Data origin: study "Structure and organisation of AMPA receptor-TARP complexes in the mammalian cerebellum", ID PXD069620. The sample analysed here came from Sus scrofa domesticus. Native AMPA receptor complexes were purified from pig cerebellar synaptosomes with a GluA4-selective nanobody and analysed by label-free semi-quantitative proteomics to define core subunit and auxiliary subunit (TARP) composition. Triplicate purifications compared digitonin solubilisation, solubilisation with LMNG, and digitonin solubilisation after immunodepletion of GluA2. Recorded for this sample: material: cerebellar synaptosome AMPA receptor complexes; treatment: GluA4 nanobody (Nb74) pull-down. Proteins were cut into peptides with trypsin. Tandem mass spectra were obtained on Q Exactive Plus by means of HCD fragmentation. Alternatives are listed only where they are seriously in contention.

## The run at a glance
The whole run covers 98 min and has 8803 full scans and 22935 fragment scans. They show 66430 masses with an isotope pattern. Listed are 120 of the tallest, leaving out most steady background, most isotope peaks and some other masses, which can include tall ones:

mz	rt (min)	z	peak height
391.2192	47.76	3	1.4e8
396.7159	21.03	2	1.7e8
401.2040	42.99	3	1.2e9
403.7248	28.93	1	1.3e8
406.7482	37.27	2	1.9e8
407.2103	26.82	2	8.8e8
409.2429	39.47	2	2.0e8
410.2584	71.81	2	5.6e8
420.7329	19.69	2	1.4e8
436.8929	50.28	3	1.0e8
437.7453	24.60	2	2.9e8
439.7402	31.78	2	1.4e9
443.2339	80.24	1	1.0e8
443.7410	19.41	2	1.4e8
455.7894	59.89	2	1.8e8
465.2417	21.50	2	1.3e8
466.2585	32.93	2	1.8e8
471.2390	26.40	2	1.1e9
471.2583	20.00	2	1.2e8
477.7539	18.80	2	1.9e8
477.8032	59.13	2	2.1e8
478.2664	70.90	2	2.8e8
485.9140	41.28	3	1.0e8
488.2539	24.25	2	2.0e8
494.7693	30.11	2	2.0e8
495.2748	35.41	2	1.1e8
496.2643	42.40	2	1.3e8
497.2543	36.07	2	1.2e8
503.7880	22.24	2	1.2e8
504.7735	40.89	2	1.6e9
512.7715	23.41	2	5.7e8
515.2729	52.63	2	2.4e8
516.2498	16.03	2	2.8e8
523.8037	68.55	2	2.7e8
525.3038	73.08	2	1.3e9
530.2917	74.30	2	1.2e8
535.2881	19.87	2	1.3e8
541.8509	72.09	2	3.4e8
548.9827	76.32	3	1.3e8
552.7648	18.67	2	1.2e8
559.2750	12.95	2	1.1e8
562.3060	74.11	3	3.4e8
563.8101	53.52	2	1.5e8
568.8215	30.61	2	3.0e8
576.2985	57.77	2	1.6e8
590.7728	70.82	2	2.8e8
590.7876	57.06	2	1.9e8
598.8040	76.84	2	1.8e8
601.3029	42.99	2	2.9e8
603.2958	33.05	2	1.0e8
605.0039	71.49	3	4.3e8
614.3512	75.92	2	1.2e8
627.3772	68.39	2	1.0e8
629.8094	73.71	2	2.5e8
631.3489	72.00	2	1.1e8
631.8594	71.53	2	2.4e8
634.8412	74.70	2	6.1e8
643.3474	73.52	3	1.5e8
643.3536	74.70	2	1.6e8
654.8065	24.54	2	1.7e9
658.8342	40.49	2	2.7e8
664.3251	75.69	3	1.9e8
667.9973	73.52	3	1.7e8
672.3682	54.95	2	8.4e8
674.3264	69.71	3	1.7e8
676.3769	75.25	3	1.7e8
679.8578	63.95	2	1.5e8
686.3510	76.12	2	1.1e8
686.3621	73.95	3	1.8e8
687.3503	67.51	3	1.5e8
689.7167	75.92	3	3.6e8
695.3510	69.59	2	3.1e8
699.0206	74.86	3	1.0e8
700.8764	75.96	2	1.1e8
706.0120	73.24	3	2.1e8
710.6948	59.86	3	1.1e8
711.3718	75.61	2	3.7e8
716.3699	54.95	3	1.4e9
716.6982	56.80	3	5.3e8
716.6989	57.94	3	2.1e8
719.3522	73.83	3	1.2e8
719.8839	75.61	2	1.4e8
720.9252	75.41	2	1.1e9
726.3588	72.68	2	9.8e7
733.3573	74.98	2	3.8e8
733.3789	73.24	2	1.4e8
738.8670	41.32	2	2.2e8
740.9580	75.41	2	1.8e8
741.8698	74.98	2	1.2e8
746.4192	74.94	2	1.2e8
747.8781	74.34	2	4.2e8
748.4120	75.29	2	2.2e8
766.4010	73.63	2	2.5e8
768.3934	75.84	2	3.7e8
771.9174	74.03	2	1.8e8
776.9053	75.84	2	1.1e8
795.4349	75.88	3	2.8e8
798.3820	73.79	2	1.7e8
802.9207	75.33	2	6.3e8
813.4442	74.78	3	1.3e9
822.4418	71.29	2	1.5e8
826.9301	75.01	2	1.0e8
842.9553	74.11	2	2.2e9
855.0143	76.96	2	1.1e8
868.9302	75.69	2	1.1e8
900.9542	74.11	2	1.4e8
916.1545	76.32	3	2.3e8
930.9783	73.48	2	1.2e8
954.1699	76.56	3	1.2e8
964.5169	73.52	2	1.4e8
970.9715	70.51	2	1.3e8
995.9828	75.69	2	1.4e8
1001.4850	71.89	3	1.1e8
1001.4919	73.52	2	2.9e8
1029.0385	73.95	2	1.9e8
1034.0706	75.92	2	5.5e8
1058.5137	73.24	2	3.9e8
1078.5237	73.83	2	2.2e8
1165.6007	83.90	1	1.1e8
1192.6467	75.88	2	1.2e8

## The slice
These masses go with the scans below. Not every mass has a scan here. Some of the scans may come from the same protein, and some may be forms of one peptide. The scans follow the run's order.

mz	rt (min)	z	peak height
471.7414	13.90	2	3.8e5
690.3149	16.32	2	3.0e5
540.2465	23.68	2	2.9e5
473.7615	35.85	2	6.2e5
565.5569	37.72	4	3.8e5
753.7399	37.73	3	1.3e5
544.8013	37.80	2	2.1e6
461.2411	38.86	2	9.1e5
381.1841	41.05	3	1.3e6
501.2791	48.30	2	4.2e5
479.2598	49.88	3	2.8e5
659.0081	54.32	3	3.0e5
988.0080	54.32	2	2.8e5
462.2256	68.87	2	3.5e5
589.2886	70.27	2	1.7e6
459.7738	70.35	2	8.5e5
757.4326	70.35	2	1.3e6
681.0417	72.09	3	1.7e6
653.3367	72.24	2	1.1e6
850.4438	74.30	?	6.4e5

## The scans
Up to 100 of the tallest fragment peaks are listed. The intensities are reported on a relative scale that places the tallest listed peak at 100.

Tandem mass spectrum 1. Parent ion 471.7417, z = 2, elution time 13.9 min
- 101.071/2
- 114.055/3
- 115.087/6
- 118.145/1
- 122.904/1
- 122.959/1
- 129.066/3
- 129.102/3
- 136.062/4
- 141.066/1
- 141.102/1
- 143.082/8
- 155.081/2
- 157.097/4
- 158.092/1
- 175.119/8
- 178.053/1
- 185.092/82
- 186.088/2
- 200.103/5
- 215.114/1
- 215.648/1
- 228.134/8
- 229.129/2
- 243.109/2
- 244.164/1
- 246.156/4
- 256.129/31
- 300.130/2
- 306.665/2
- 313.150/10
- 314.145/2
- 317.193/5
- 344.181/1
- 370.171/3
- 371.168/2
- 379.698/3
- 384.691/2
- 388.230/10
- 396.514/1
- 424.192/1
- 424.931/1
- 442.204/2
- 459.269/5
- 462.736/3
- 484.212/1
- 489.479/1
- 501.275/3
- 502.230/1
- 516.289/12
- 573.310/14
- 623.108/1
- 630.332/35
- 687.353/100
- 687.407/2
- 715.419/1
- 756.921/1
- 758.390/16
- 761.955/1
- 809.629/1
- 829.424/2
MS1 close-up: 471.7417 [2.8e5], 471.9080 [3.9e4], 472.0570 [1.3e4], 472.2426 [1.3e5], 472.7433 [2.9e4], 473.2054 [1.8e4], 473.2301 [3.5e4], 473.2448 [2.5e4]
Interpretation: (+42.01)-AAAGGGGAAAAR (very high)
Source protein: Ras-related protein Rab-21 (TMEM19, A0A287A4W6)
Fragment ions: 101.071 -> AG-CO internal, 114.055 -> b(1), 115.087 -> AA-CO internal, 129.066 -> AG internal, 143.082 -> AA internal, 157.097 -> a(2), 158.092 -> y(1)-NH3, 175.119 -> y(1), 185.092 -> b(2), 186.088 -> AGG internal, 200.103 -> AAG internal, 228.134 -> a(3), 229.129 -> y(2)-NH3, 243.109 -> AGGG internal, 246.156 -> y(2), 256.129 -> b(3), 313.150 -> b(4), 317.193 -> y(3), 344.181 -> y(9)++, 370.171 -> b(5), 379.698 -> y(10)++, 388.230 -> y(4), 459.269 -> y(5), 462.736 -> prec-H2O++, 484.212 -> b(7), 516.289 -> y(6), 573.310 -> y(7), 630.332 -> y(8), 687.353 -> y(9), 758.390 -> y(10), 829.424 -> y(11)

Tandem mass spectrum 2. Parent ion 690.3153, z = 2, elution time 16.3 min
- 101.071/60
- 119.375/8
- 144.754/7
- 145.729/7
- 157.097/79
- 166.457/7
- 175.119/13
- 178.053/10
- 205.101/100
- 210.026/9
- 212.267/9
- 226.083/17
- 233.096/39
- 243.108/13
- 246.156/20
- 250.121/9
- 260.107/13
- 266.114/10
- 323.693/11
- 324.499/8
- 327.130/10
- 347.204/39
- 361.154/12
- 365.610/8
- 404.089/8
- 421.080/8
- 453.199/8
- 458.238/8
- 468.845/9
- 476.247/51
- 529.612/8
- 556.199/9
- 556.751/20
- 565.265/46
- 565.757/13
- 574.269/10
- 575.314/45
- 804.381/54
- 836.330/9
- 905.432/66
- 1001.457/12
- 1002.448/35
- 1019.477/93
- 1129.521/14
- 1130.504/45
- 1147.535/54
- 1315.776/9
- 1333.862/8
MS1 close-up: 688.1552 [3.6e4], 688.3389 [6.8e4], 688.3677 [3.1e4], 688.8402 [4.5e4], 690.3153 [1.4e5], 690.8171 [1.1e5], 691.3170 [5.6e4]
Interpretation: TMQNTNDVETAR (very high)
Source protein: Catenin beta 1 (CTNNB1, F6QAP1)
Fragment ions: 101.071 -> imm Q, 175.119 -> y(1), 205.101 -> a(2), 233.096 -> b(2), 243.108 -> QN internal, 246.156 -> y(2), 260.107 -> MQ internal, 347.204 -> y(3), 361.154 -> b(3), 458.238 -> y(4)-H2O, 476.247 -> y(4), 565.265 -> y(10)-H2O++, 565.757 -> y(10)-NH3++, 574.269 -> y(10)++, 575.314 -> y(5), 804.381 -> y(7), 905.432 -> y(8), 1001.457 -> y(9)-H2O, 1002.448 -> y(9)-NH3, 1019.477 -> y(9), 1129.521 -> y(10)-H2O, 1130.504 -> y(10)-NH3, 1147.535 -> y(10)

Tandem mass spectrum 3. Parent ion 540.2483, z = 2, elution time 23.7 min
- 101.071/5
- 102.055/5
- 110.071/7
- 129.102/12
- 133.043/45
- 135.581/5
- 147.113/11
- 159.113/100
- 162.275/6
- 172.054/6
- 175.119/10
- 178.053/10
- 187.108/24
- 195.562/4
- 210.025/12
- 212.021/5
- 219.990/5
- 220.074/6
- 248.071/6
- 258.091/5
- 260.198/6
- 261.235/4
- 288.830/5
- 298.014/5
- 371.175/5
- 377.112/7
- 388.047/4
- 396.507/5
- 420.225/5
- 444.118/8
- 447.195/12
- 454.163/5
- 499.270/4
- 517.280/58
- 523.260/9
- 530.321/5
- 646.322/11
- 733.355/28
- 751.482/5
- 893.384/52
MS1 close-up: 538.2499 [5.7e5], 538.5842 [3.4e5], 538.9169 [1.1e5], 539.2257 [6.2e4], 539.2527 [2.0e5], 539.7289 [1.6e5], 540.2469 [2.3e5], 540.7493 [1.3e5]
Interpretation: SVC(+57.02)SEPC(+57.02)LK (very high)
Source protein: Metabotropic glutamate receptor 1 (GRM1, A0A8D0PTI5)
Fragment ions: 102.055 -> imm E, 129.102 -> y(1)-H2O, 133.043 -> imm C(cam), 147.113 -> y(1), 159.113 -> a(2), 187.108 -> b(2), 220.074 -> C(+57.02)S-CO internal, 248.071 -> C(+57.02)S internal, 258.091 -> PC(+57.02) internal, 260.198 -> y(2), 371.175 -> PC(+57.02)L internal, 377.112 -> C(+57.02)SE internal, 420.225 -> y(3), 447.195 -> y(7)++, 499.270 -> y(4)-H2O, 517.280 -> y(4), 646.322 -> y(5), 733.355 -> y(6), 893.384 -> y(7)

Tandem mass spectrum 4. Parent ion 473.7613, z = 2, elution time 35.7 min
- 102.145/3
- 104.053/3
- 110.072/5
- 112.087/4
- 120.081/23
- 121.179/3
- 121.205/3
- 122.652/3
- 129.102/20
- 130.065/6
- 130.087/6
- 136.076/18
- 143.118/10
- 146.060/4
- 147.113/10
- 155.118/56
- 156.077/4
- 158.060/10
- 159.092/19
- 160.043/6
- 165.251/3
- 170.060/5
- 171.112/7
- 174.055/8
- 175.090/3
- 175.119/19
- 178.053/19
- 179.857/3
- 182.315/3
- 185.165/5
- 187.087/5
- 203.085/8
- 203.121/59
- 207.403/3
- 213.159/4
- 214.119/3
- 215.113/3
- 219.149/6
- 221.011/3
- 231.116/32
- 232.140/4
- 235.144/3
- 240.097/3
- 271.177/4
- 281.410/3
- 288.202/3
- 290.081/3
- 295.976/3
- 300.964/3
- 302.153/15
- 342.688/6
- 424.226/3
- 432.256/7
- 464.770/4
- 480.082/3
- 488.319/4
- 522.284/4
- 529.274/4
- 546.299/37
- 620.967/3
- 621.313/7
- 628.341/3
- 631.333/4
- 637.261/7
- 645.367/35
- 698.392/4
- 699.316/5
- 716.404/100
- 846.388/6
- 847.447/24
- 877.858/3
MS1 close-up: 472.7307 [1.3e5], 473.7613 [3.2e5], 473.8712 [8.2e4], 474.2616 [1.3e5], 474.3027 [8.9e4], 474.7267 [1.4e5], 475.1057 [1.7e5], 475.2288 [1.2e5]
Interpretation: VMAVNSLGR (very high)
Source protein: Neuronal cell adhesion molecule (NRCAM, A0A8D1LJ68)
Fragment ions: 104.053 -> imm M, 112.087 -> imm R-NH3, 143.118 -> AV-CO internal, 171.112 -> AV internal, 175.090 -> MA-CO internal, 175.119 -> y(1), 203.085 -> MA internal, 203.121 -> a(2), 214.119 -> VN internal, 215.113 -> y(2)-NH3, 231.116 -> b(2), 232.140 -> y(2), 302.153 -> b(3), 424.226 -> y(8)++, 432.256 -> y(4), 529.274 -> y(5)-NH3, 546.299 -> y(5), 628.341 -> y(6)-NH3, 645.367 -> y(6), 698.392 -> y(7)-H2O, 716.404 -> y(7), 847.447 -> y(8)

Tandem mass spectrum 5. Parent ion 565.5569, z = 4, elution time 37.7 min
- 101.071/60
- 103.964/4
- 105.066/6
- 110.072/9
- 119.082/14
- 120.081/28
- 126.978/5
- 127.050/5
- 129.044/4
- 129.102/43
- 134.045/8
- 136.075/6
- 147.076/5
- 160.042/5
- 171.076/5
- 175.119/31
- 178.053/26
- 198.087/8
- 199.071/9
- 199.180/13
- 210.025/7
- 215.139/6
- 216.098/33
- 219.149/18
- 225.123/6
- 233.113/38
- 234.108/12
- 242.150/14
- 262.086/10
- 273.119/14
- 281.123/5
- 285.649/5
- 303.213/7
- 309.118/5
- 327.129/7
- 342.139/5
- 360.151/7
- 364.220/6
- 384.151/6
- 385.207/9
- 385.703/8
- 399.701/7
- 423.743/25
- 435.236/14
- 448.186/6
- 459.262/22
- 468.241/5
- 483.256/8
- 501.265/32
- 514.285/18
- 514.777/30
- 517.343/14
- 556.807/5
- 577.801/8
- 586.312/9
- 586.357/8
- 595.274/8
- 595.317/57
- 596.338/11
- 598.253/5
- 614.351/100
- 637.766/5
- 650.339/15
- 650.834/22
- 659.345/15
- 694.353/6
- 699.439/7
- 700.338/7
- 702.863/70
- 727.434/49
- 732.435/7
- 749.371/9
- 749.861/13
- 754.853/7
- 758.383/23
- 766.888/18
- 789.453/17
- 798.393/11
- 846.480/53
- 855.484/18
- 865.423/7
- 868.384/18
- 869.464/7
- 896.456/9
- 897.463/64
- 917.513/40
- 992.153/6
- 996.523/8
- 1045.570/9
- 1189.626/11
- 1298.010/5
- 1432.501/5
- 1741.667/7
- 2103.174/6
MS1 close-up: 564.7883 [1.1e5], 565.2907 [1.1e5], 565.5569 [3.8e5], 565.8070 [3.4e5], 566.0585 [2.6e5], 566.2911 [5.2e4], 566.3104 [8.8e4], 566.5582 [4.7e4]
Interpretation: KTAAELLQSQGSQAGGSQTLKR (very high)
Source protein: Septin 6 (SEPTIN6, A0A8D1ETA9)
Fragment ions: 101.071 -> imm Q, 175.119 -> y(1), 198.087 -> QS-H2O internal, 215.139 -> TL internal, 216.098 -> QS internal, 242.150 -> LQ internal, 273.119 -> SQG internal, 303.213 -> y(2), 360.151 -> SQGS internal, 364.220 -> b(7)++, 385.207 -> AAEL internal, 423.743 -> y(8)++, 459.262 -> y(9)++, 483.256 -> b(5)-H2O, 501.265 -> b(5), 514.285 -> y(10)-H2O++, 514.777 -> y(10)-NH3++, 517.343 -> y(4), 586.312 -> y(12)-H2O++, 586.357 -> a(6), 595.317 -> y(12)++, 596.338 -> b(6)-H2O, 614.351 -> b(6), 650.339 -> y(13)-H2O++, 650.834 -> y(13)-NH3++, 659.345 -> y(13)++, 694.353 -> y(14)-NH3++, 699.439 -> a(7), 702.863 -> y(14)++, 727.434 -> b(7), 732.435 -> y(6), 758.383 -> y(15)-NH3++, 766.888 -> y(15)++, 789.453 -> y(7), 846.480 -> y(8), 855.484 -> b(8), 917.513 -> y(9), 1045.570 -> y(10), 1189.626 -> y(12)

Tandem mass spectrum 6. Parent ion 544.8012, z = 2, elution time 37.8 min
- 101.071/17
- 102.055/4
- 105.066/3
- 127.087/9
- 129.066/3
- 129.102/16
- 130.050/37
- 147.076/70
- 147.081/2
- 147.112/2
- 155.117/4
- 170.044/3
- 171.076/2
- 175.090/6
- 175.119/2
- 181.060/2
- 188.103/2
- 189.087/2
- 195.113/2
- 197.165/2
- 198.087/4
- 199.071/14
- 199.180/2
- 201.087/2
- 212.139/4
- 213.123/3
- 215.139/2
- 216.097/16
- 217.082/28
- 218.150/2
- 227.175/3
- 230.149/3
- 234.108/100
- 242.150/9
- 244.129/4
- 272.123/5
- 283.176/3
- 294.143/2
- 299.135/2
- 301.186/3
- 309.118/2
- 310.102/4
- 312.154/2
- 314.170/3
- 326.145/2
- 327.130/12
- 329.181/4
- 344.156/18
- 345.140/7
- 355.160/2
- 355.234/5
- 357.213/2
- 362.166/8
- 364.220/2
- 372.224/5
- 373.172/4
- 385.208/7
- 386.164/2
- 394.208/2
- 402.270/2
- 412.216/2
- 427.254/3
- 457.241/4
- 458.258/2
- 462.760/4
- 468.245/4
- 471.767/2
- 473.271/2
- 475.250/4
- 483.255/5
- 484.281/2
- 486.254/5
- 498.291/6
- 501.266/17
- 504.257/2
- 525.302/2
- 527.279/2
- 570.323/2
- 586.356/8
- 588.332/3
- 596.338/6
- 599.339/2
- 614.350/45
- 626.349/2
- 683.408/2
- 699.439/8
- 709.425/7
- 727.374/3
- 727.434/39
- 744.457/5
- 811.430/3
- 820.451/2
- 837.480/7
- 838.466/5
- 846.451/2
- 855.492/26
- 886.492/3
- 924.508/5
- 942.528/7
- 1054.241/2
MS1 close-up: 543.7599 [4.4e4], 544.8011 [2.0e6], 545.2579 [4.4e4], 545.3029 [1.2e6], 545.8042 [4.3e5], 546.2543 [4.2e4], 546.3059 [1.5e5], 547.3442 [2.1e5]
Against scan 5, the neutral mass is about 1170.61 Da lighter. Shared peaks include that scan's b(5), b(6), b(7), b(7)++ and b(8).
Interpretation: KTAAELLQSQ (very high)
Source protein: Septin 6 (SEPTIN6, A0A8D1ETA9)
Fragment ions: 101.071 -> imm Q, 102.055 -> imm E, 129.066 -> y(1)-H2O, 130.050 -> y(1)-NH3, 147.076 -> y(1), 199.180 -> LL-CO internal, 201.087 -> AE internal, 212.139 -> b(2)-H2O, 213.123 -> b(2)-NH3, 216.097 -> y(2)-H2O, 217.082 -> y(2)-NH3, 227.175 -> LL internal, 230.149 -> b(2), 234.108 -> y(2), 242.150 -> LQ internal, 244.129 -> TAA internal, 272.123 -> AAE internal, 283.176 -> b(3)-H2O, 301.186 -> b(3), 314.170 -> AEL internal, 329.181 -> LQS internal, 344.156 -> y(3)-H2O, 345.140 -> y(3)-NH3, 355.234 -> LLQ internal, 362.166 -> y(3), 364.220 -> b(7)++, 372.224 -> b(4), 373.172 -> TAAE internal, 385.208 -> AAEL internal, 427.254 -> AELL internal, 457.241 -> y(4)-H2O, 462.760 -> b(9)-H2O++, 471.767 -> b(9)++, 473.271 -> a(5), 475.250 -> y(4), 483.255 -> b(5)-H2O, 501.266 -> b(5), 570.323 -> y(5)-H2O, 586.356 -> a(6), 588.332 -> y(5), 596.338 -> b(6)-H2O, 614.350 -> b(6), 699.439 -> a(7), 709.425 -> b(7)-H2O, 727.434 -> b(7), 837.480 -> b(8)-H2O, 838.466 -> b(8)-NH3, 855.492 -> b(8), 924.508 -> b(9)-H2O, 942.528 -> b(9)

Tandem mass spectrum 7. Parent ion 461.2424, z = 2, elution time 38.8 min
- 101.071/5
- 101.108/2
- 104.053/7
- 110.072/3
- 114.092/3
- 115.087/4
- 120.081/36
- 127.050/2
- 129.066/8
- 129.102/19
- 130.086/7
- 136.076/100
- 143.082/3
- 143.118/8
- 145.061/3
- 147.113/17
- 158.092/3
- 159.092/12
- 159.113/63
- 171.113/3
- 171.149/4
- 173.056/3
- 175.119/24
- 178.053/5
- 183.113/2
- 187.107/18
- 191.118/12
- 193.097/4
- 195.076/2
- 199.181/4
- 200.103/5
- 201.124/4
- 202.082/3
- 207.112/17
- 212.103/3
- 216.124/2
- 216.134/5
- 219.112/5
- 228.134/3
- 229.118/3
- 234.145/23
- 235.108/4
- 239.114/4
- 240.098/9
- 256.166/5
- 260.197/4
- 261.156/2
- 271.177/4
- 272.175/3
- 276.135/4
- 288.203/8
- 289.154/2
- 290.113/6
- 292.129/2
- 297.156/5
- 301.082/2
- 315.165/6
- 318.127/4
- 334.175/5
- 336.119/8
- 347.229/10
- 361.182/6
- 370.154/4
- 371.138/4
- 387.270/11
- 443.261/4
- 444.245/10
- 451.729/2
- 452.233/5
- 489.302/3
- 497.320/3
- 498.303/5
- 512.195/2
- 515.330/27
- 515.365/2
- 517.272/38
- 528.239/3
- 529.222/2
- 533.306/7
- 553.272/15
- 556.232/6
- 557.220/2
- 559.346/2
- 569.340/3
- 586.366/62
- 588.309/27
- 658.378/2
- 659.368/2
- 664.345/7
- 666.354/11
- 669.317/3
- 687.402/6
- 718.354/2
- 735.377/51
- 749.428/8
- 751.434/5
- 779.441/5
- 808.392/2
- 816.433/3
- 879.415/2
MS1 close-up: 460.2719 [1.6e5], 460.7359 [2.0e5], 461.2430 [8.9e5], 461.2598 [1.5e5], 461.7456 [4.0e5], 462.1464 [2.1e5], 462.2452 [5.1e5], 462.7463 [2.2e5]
Interpretation: DGYAQVLR (high)
Source protein: Aconitate hydratase, mitochondrial (ACO2, P16276)
Fragment ions: 101.071 -> imm Q, 136.076 -> imm Y, 145.061 -> a(2), 158.092 -> y(1)-NH3, 173.056 -> b(2), 175.119 -> y(1), 271.177 -> y(2)-NH3, 288.203 -> y(2), 292.129 -> GYA internal, 336.119 -> b(3), 387.270 -> y(3), 452.233 -> prec-H2O++, 497.320 -> y(4)-H2O, 498.303 -> y(4)-NH3, 515.330 -> y(4), 569.340 -> y(5)-NH3, 586.366 -> y(5), 749.428 -> y(6)

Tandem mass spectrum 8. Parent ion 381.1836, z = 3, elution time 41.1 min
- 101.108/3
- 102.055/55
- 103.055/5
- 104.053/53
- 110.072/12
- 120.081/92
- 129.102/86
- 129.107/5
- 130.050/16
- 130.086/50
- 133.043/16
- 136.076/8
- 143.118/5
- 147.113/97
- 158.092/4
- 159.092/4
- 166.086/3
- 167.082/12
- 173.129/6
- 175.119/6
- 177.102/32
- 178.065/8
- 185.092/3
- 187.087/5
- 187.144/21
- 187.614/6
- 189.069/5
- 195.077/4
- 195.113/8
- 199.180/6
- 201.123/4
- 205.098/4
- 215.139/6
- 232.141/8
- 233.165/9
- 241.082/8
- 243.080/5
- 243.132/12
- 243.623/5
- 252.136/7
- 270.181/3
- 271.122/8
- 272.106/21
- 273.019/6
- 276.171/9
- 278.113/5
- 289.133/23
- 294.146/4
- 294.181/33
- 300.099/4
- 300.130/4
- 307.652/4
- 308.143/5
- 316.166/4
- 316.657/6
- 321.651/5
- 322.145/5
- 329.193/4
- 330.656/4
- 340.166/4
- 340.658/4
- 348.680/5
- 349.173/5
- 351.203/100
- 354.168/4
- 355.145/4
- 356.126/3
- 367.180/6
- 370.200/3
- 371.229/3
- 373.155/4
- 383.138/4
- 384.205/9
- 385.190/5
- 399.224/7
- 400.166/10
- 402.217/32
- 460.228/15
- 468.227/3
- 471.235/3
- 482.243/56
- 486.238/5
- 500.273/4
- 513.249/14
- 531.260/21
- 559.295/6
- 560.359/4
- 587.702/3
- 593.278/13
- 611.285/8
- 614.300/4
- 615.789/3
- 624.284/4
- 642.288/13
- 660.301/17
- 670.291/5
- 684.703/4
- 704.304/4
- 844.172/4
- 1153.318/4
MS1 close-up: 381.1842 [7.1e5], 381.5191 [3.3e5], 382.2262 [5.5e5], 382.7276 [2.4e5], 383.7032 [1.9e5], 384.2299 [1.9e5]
Interpretation: C(+57.02)KLEEMGFK (very high)
Source protein: Septin 6 (SEPTIN6, A0A8D1ETA9)
Fragment ions: 101.108 -> imm K, 102.055 -> imm E, 104.053 -> imm M, 120.081 -> imm F, 129.102 -> y(1)-H2O, 130.086 -> y(1)-NH3, 133.043 -> a(1), 147.113 -> y(1), 177.102 -> GF-CO internal, 189.069 -> MG internal, 205.098 -> GF internal, 215.139 -> LE-CO internal, 243.132 -> LE internal, 271.122 -> b(2)-H2O, 272.106 -> b(2)-NH3, 276.171 -> y(2)-H2O, 289.133 -> b(2), 294.181 -> y(2), 321.651 -> b(5)-H2O++, 322.145 -> b(5)-NH3++, 330.656 -> b(5)++, 351.203 -> y(3), 371.229 -> KLE internal, 384.205 -> b(3)-H2O, 385.190 -> b(3)-NH3, 402.217 -> b(3), 482.243 -> y(4), 500.273 -> KLEE internal, 513.249 -> b(4)-H2O, 531.260 -> b(4), 593.278 -> y(5)-H2O, 611.285 -> y(5), 642.288 -> b(5)-H2O, 660.301 -> b(5)

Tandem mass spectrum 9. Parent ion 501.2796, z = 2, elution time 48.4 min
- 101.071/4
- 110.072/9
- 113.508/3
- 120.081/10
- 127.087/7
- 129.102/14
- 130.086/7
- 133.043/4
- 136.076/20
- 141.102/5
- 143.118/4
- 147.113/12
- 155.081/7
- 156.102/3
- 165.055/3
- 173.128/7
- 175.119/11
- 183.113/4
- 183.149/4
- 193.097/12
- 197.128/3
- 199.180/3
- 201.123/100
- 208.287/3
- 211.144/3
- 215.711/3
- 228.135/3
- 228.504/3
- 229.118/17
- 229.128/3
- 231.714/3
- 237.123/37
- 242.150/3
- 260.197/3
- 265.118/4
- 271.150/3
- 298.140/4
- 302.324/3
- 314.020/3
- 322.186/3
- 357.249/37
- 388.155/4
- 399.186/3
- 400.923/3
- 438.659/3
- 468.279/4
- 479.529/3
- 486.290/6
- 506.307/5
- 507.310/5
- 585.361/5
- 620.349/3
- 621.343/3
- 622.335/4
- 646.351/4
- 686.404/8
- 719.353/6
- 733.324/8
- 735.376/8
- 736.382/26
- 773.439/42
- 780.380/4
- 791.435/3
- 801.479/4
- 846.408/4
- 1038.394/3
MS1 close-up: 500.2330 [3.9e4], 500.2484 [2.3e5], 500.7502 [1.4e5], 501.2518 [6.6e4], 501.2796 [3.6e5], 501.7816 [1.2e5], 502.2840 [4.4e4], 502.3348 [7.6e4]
Interpretation: DLSTVEPLK (very high)
Source protein: Acidic leucine-rich nuclear phosphoprotein 32 family member (A0A8D1T3A8)
Fragment ions: 129.102 -> y(1)-H2O, 130.086 -> y(1)-NH3, 147.113 -> y(1), 183.149 -> PL-CO internal, 201.123 -> a(2), 211.144 -> PL internal, 229.118 -> b(2), 260.197 -> y(2), 298.140 -> b(3)-H2O, 357.249 -> y(3), 399.186 -> b(4)-H2O, 468.279 -> y(4)-H2O, 486.290 -> y(4), 585.361 -> y(5), 686.404 -> y(6), 773.439 -> y(7)

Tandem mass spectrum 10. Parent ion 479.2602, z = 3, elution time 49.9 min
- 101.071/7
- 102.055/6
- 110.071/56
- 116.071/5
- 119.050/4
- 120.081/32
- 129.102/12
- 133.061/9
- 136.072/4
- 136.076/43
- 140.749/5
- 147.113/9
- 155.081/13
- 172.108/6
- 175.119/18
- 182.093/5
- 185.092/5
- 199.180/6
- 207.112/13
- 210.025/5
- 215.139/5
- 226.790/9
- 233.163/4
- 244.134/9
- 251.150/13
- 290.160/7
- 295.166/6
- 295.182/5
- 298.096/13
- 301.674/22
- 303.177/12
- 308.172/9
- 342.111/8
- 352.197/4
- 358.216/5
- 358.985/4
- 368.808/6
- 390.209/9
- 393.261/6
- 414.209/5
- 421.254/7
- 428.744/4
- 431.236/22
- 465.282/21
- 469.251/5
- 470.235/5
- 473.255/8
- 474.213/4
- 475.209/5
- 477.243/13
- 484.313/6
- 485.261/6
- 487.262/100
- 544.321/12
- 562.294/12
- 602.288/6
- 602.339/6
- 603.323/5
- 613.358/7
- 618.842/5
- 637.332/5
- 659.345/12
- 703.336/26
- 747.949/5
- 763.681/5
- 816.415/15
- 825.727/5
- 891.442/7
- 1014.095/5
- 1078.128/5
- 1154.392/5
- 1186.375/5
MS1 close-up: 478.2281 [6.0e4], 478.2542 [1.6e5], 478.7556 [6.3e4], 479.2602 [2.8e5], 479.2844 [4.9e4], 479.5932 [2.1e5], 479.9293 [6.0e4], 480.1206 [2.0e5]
Interpretation: QALGLHLTDPSQR (very high)
Source protein: Catenin beta 1 (CTNNB1, F6QAP1)
Fragment ions: 101.071 -> a(1), 110.071 -> imm H, 172.108 -> a(2), 175.119 -> y(1), 182.093 -> b(2)-H2O, 185.092 -> PS internal, 215.139 -> LT internal, 244.134 -> y(4)++, 251.150 -> LH internal, 301.674 -> b(6)-H2O++, 303.177 -> y(2), 308.172 -> GLH internal, 352.197 -> b(4)-H2O, 358.216 -> b(7)-H2O++, 390.209 -> y(3), 421.254 -> LGLH internal, 465.282 -> b(5)-H2O, 469.251 -> y(4)-H2O, 470.235 -> y(4)-NH3, 473.255 -> prec-H2O+++, 477.243 -> y(8)++, 487.262 -> y(4), 562.294 -> y(10)++, 602.288 -> y(5), 602.339 -> b(6)-H2O, 603.323 -> b(6)-NH3, 618.842 -> y(11)++, 703.336 -> y(6), 816.415 -> y(7)

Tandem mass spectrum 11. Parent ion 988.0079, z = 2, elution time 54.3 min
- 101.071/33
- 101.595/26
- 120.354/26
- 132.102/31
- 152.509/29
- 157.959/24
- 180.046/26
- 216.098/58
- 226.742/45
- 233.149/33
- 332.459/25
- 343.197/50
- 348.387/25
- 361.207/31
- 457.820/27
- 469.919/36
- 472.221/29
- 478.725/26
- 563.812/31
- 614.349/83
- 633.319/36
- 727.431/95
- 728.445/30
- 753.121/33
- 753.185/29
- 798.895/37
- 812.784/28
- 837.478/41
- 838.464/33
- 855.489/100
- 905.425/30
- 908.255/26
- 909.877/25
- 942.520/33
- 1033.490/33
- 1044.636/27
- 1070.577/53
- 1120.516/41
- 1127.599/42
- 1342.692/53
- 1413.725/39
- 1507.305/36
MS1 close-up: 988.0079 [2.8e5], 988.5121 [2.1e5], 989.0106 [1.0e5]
Compared with scan 5, this peptide measures about 284.20 Da lighter. Recurring here: that scan's b(6), b(7) and b(8). Moved by the same mass: scan 5's y(4) to 233.149 (y(2) here), y(9) to 633.319 (y(7) here), y(12) to 905.425 (y(10) here).
Interpretation: KTAAELLQSQGSQAGGSQTL (very high)
Source protein: Septin 6 (SEPTIN6, A0A8D1ETA9)
Fragment ions: 101.071 -> imm Q, 132.102 -> y(1), 216.098 -> QS internal, 233.149 -> y(2), 343.197 -> y(3)-H2O, 361.207 -> y(3), 614.349 -> b(6), 633.319 -> y(7), 727.431 -> b(7), 798.895 -> b(17)-H2O++, 837.478 -> b(8)-H2O, 838.464 -> b(8)-NH3, 855.489 -> b(8), 905.425 -> y(10), 942.520 -> b(9), 1033.490 -> y(11), 1070.577 -> b(10), 1120.516 -> y(12), 1127.599 -> b(11), 1342.692 -> b(13), 1413.725 -> b(14)

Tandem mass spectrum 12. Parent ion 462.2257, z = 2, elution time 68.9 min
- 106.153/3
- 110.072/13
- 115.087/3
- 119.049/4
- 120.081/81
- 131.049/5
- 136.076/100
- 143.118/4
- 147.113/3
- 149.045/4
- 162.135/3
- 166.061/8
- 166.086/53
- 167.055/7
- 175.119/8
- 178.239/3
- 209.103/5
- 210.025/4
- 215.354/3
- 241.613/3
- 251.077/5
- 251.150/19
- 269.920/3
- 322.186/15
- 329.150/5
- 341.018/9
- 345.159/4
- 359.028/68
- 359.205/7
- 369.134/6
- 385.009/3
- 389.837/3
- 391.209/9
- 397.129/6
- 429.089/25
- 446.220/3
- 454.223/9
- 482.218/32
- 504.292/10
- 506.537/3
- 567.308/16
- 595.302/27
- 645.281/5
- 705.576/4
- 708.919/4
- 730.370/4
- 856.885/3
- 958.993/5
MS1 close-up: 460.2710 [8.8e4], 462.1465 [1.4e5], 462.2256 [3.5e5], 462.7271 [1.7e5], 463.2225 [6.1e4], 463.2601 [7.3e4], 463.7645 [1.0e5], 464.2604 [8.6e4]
Interpretation: IHAC(+57.02)LYF (high)
Source protein: Septin 6 (SEPTIN6, A0A8D1ETA9)
Fragment ions: 110.072 -> imm H, 120.081 -> imm F, 136.076 -> imm Y, 166.086 -> y(1), 209.103 -> HA internal, 241.613 -> b(4)++, 251.150 -> b(2), 322.186 -> b(3), 329.150 -> y(2), 345.159 -> AC(+57.02)L internal, 369.134 -> HAC(+57.02) internal, 454.223 -> a(4), 482.218 -> b(4), 567.308 -> a(5), 595.302 -> b(5)

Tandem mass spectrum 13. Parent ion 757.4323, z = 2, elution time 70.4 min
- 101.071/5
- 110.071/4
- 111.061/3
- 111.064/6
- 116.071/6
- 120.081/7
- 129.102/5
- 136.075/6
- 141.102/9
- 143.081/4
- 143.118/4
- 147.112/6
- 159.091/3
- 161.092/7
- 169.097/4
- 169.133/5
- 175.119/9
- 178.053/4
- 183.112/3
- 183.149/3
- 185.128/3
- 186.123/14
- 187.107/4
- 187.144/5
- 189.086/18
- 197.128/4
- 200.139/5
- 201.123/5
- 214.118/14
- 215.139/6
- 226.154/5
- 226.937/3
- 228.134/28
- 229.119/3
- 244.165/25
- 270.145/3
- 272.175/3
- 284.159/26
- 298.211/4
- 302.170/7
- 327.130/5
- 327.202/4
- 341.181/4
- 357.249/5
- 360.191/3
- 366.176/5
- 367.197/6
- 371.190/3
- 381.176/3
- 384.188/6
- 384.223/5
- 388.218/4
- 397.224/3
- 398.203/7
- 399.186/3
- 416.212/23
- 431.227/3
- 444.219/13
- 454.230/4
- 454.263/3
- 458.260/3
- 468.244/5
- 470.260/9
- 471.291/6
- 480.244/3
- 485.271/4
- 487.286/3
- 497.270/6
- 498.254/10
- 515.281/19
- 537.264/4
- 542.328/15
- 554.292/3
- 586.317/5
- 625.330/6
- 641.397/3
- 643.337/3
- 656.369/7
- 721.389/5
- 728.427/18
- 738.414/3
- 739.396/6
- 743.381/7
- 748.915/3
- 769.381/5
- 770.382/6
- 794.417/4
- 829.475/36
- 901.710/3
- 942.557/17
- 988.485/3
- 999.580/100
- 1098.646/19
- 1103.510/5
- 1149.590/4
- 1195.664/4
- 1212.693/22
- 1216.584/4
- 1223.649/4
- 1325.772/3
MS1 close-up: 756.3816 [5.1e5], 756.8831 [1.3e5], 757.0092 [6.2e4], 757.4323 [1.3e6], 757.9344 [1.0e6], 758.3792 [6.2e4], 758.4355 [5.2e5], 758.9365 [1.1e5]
Interpretation: STINVGLTSVANLPK (very high)
Source protein: Acidic leucine-rich nuclear phosphoprotein 32 family member (A0A8D1T3A8)
Fragment ions: 129.102 -> y(1)-H2O, 147.112 -> y(1), 161.092 -> a(2), 169.097 -> SV-H2O internal, 186.123 -> NV-CO internal, 187.107 -> SV internal, 187.144 -> TI-CO internal, 189.086 -> b(2), 197.128 -> TI-H2O internal, 200.139 -> IN-CO internal, 214.118 -> NV internal, 215.139 -> TI internal, 226.154 -> y(2)-H2O, 228.134 -> IN internal, 244.165 -> y(2), 284.159 -> b(3)-H2O, 302.170 -> b(3), 327.202 -> INV internal, 357.249 -> y(3), 384.223 -> INVG internal, 388.218 -> a(4), 398.203 -> b(4)-H2O, 399.186 -> b(4)-NH3, 416.212 -> b(4), 454.263 -> y(4)-NH3, 471.291 -> y(4), 487.286 -> a(5), 497.270 -> b(5)-H2O, 498.254 -> b(5)-NH3, 515.281 -> b(5), 542.328 -> y(5), 554.292 -> b(6)-H2O, 641.397 -> y(6), 728.427 -> y(7), 748.915 -> prec-NH3++, 829.475 -> y(8), 942.557 -> y(9), 999.580 -> y(10), 1098.646 -> y(11), 1195.664 -> y(12)-NH3, 1212.693 -> y(12), 1325.772 -> y(13)

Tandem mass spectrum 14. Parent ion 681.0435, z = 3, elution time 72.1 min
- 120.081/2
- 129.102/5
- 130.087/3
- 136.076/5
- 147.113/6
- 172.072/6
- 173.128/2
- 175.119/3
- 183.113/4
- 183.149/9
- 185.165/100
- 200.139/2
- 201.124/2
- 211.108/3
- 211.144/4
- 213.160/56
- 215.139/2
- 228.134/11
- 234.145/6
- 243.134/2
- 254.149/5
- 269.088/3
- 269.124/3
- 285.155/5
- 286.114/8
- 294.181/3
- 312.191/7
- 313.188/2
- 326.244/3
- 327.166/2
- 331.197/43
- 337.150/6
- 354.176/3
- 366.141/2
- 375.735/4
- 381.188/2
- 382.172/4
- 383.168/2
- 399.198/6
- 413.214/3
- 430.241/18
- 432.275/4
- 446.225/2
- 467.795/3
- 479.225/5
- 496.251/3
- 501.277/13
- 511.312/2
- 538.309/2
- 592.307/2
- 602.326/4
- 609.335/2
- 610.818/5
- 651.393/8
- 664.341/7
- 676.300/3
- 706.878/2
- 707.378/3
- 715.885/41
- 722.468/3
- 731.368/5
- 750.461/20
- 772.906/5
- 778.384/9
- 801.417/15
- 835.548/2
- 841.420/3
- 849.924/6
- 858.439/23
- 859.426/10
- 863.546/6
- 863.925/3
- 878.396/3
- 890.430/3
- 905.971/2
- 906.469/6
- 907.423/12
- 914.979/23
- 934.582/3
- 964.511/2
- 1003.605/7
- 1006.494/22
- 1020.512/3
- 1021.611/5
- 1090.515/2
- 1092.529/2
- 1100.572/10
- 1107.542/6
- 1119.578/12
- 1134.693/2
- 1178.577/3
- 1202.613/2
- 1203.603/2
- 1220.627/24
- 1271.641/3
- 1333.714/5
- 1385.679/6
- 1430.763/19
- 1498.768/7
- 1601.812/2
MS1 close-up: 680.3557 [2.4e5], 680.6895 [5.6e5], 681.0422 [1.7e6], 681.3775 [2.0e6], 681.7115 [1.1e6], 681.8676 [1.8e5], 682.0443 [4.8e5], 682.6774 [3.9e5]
Interpretation: not identified

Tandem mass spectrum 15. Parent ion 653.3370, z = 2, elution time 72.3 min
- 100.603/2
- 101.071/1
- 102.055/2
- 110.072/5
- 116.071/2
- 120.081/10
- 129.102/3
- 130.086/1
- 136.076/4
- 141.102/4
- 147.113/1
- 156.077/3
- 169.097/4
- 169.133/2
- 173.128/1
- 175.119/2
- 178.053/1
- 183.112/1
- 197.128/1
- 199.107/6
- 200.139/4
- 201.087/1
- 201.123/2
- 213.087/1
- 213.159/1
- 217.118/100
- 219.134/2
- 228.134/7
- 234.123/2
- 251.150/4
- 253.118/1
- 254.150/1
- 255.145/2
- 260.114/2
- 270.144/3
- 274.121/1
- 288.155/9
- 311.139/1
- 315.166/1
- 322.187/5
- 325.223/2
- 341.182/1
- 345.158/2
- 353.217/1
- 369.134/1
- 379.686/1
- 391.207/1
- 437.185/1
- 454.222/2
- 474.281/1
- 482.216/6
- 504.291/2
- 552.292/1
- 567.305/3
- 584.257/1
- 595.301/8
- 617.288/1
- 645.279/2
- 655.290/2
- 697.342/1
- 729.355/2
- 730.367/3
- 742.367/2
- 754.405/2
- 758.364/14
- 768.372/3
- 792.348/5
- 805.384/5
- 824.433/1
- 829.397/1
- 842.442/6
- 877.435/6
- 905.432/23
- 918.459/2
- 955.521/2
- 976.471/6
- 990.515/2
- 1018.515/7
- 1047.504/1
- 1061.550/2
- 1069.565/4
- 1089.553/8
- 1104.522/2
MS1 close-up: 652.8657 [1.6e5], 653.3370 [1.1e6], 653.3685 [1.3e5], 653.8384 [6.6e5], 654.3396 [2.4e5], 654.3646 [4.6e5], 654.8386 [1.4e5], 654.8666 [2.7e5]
Compared with scan 12, the neutral mass is about 382.22 Da heavier. Shared peaks include that scan's b(2), b(3), b(4) and b(5).
Interpretation: IHAC(+57.02)LYFIAPT (very high)
Source protein: Septin 6 (SEPTIN6, A0A8D1ETA9)
Fragment ions: 102.055 -> y(1)-H2O, 110.072 -> imm H, 120.081 -> imm F, 136.076 -> imm Y, 141.102 -> AP-CO internal, 169.097 -> AP internal, 199.107 -> y(2)-H2O, 217.118 -> y(2), 251.150 -> b(2), 270.144 -> y(3)-H2O, 274.121 -> C(+57.02)L internal, 288.155 -> y(3), 311.139 -> YF internal, 322.187 -> b(3), 345.158 -> AC(+57.02)L internal, 369.134 -> HAC(+57.02) internal, 379.686 -> b(6)++, 437.185 -> C(+57.02)LY internal, 454.222 -> a(4), 482.216 -> b(4), 567.305 -> a(5), 595.301 -> b(5), 730.367 -> a(6), 758.364 -> b(6), 877.435 -> a(7), 905.432 -> b(7), 990.515 -> a(8), 1018.515 -> b(8), 1089.553 -> b(9)

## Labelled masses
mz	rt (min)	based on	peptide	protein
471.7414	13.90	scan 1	(+42.01)-AAAGGGGAAAAR	TMEM19
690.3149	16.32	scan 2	TMQNTNDVETAR	CTNNB1
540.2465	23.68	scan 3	SVC(+57.02)SEPC(+57.02)LK	GRM1
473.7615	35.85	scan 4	VMAVNSLGR	NRCAM
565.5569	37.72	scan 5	KTAAELLQSQGSQAGGSQTLKR	SEPTIN6
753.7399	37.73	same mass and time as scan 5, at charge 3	KTAAELLQSQGSQAGGSQTLKR	SEPTIN6
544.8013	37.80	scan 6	KTAAELLQSQ	SEPTIN6
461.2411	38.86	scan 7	DGYAQVLR	ACO2
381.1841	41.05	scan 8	C(+57.02)KLEEMGFK	SEPTIN6
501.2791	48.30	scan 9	DLSTVEPLK	Acidic leucine-rich nuclear phosphoprotein 32 family member (A0A8D1T3A8)
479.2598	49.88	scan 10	QALGLHLTDPSQR	CTNNB1
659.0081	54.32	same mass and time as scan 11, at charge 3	KTAAELLQSQGSQAGGSQTL	SEPTIN6
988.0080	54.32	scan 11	KTAAELLQSQGSQAGGSQTL	SEPTIN6
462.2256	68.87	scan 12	IHAC(+57.02)LYF	SEPTIN6
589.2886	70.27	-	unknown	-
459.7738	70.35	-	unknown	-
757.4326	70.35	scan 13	STINVGLTSVANLPK	Acidic leucine-rich nuclear phosphoprotein 32 family member (A0A8D1T3A8)
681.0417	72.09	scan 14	unknown	-
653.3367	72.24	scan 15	IHAC(+57.02)LYFIAPT	SEPTIN6
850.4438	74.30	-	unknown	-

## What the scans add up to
- Scans 2 and 10: 2 peptides of Catenin beta 1 (CTNNB1, F6QAP1). These scans cover residues 235-246 and 398-410 of its 815 residues.
- Scans 5, 6, 8, 11, 12 and 15: 6 peptides of Septin 6 (SEPTIN6, A0A8D1ETA9). These scans cover residues 396-406, 549-557 and 648-669 of its 682 residues.
- Scans 9 and 13: 2 peptides of Acidic leucine-rich nuclear phosphoprotein 32 family member (A0A8D1T3A8). These scans cover residues 48-62 and 102-110 of its 274 residues.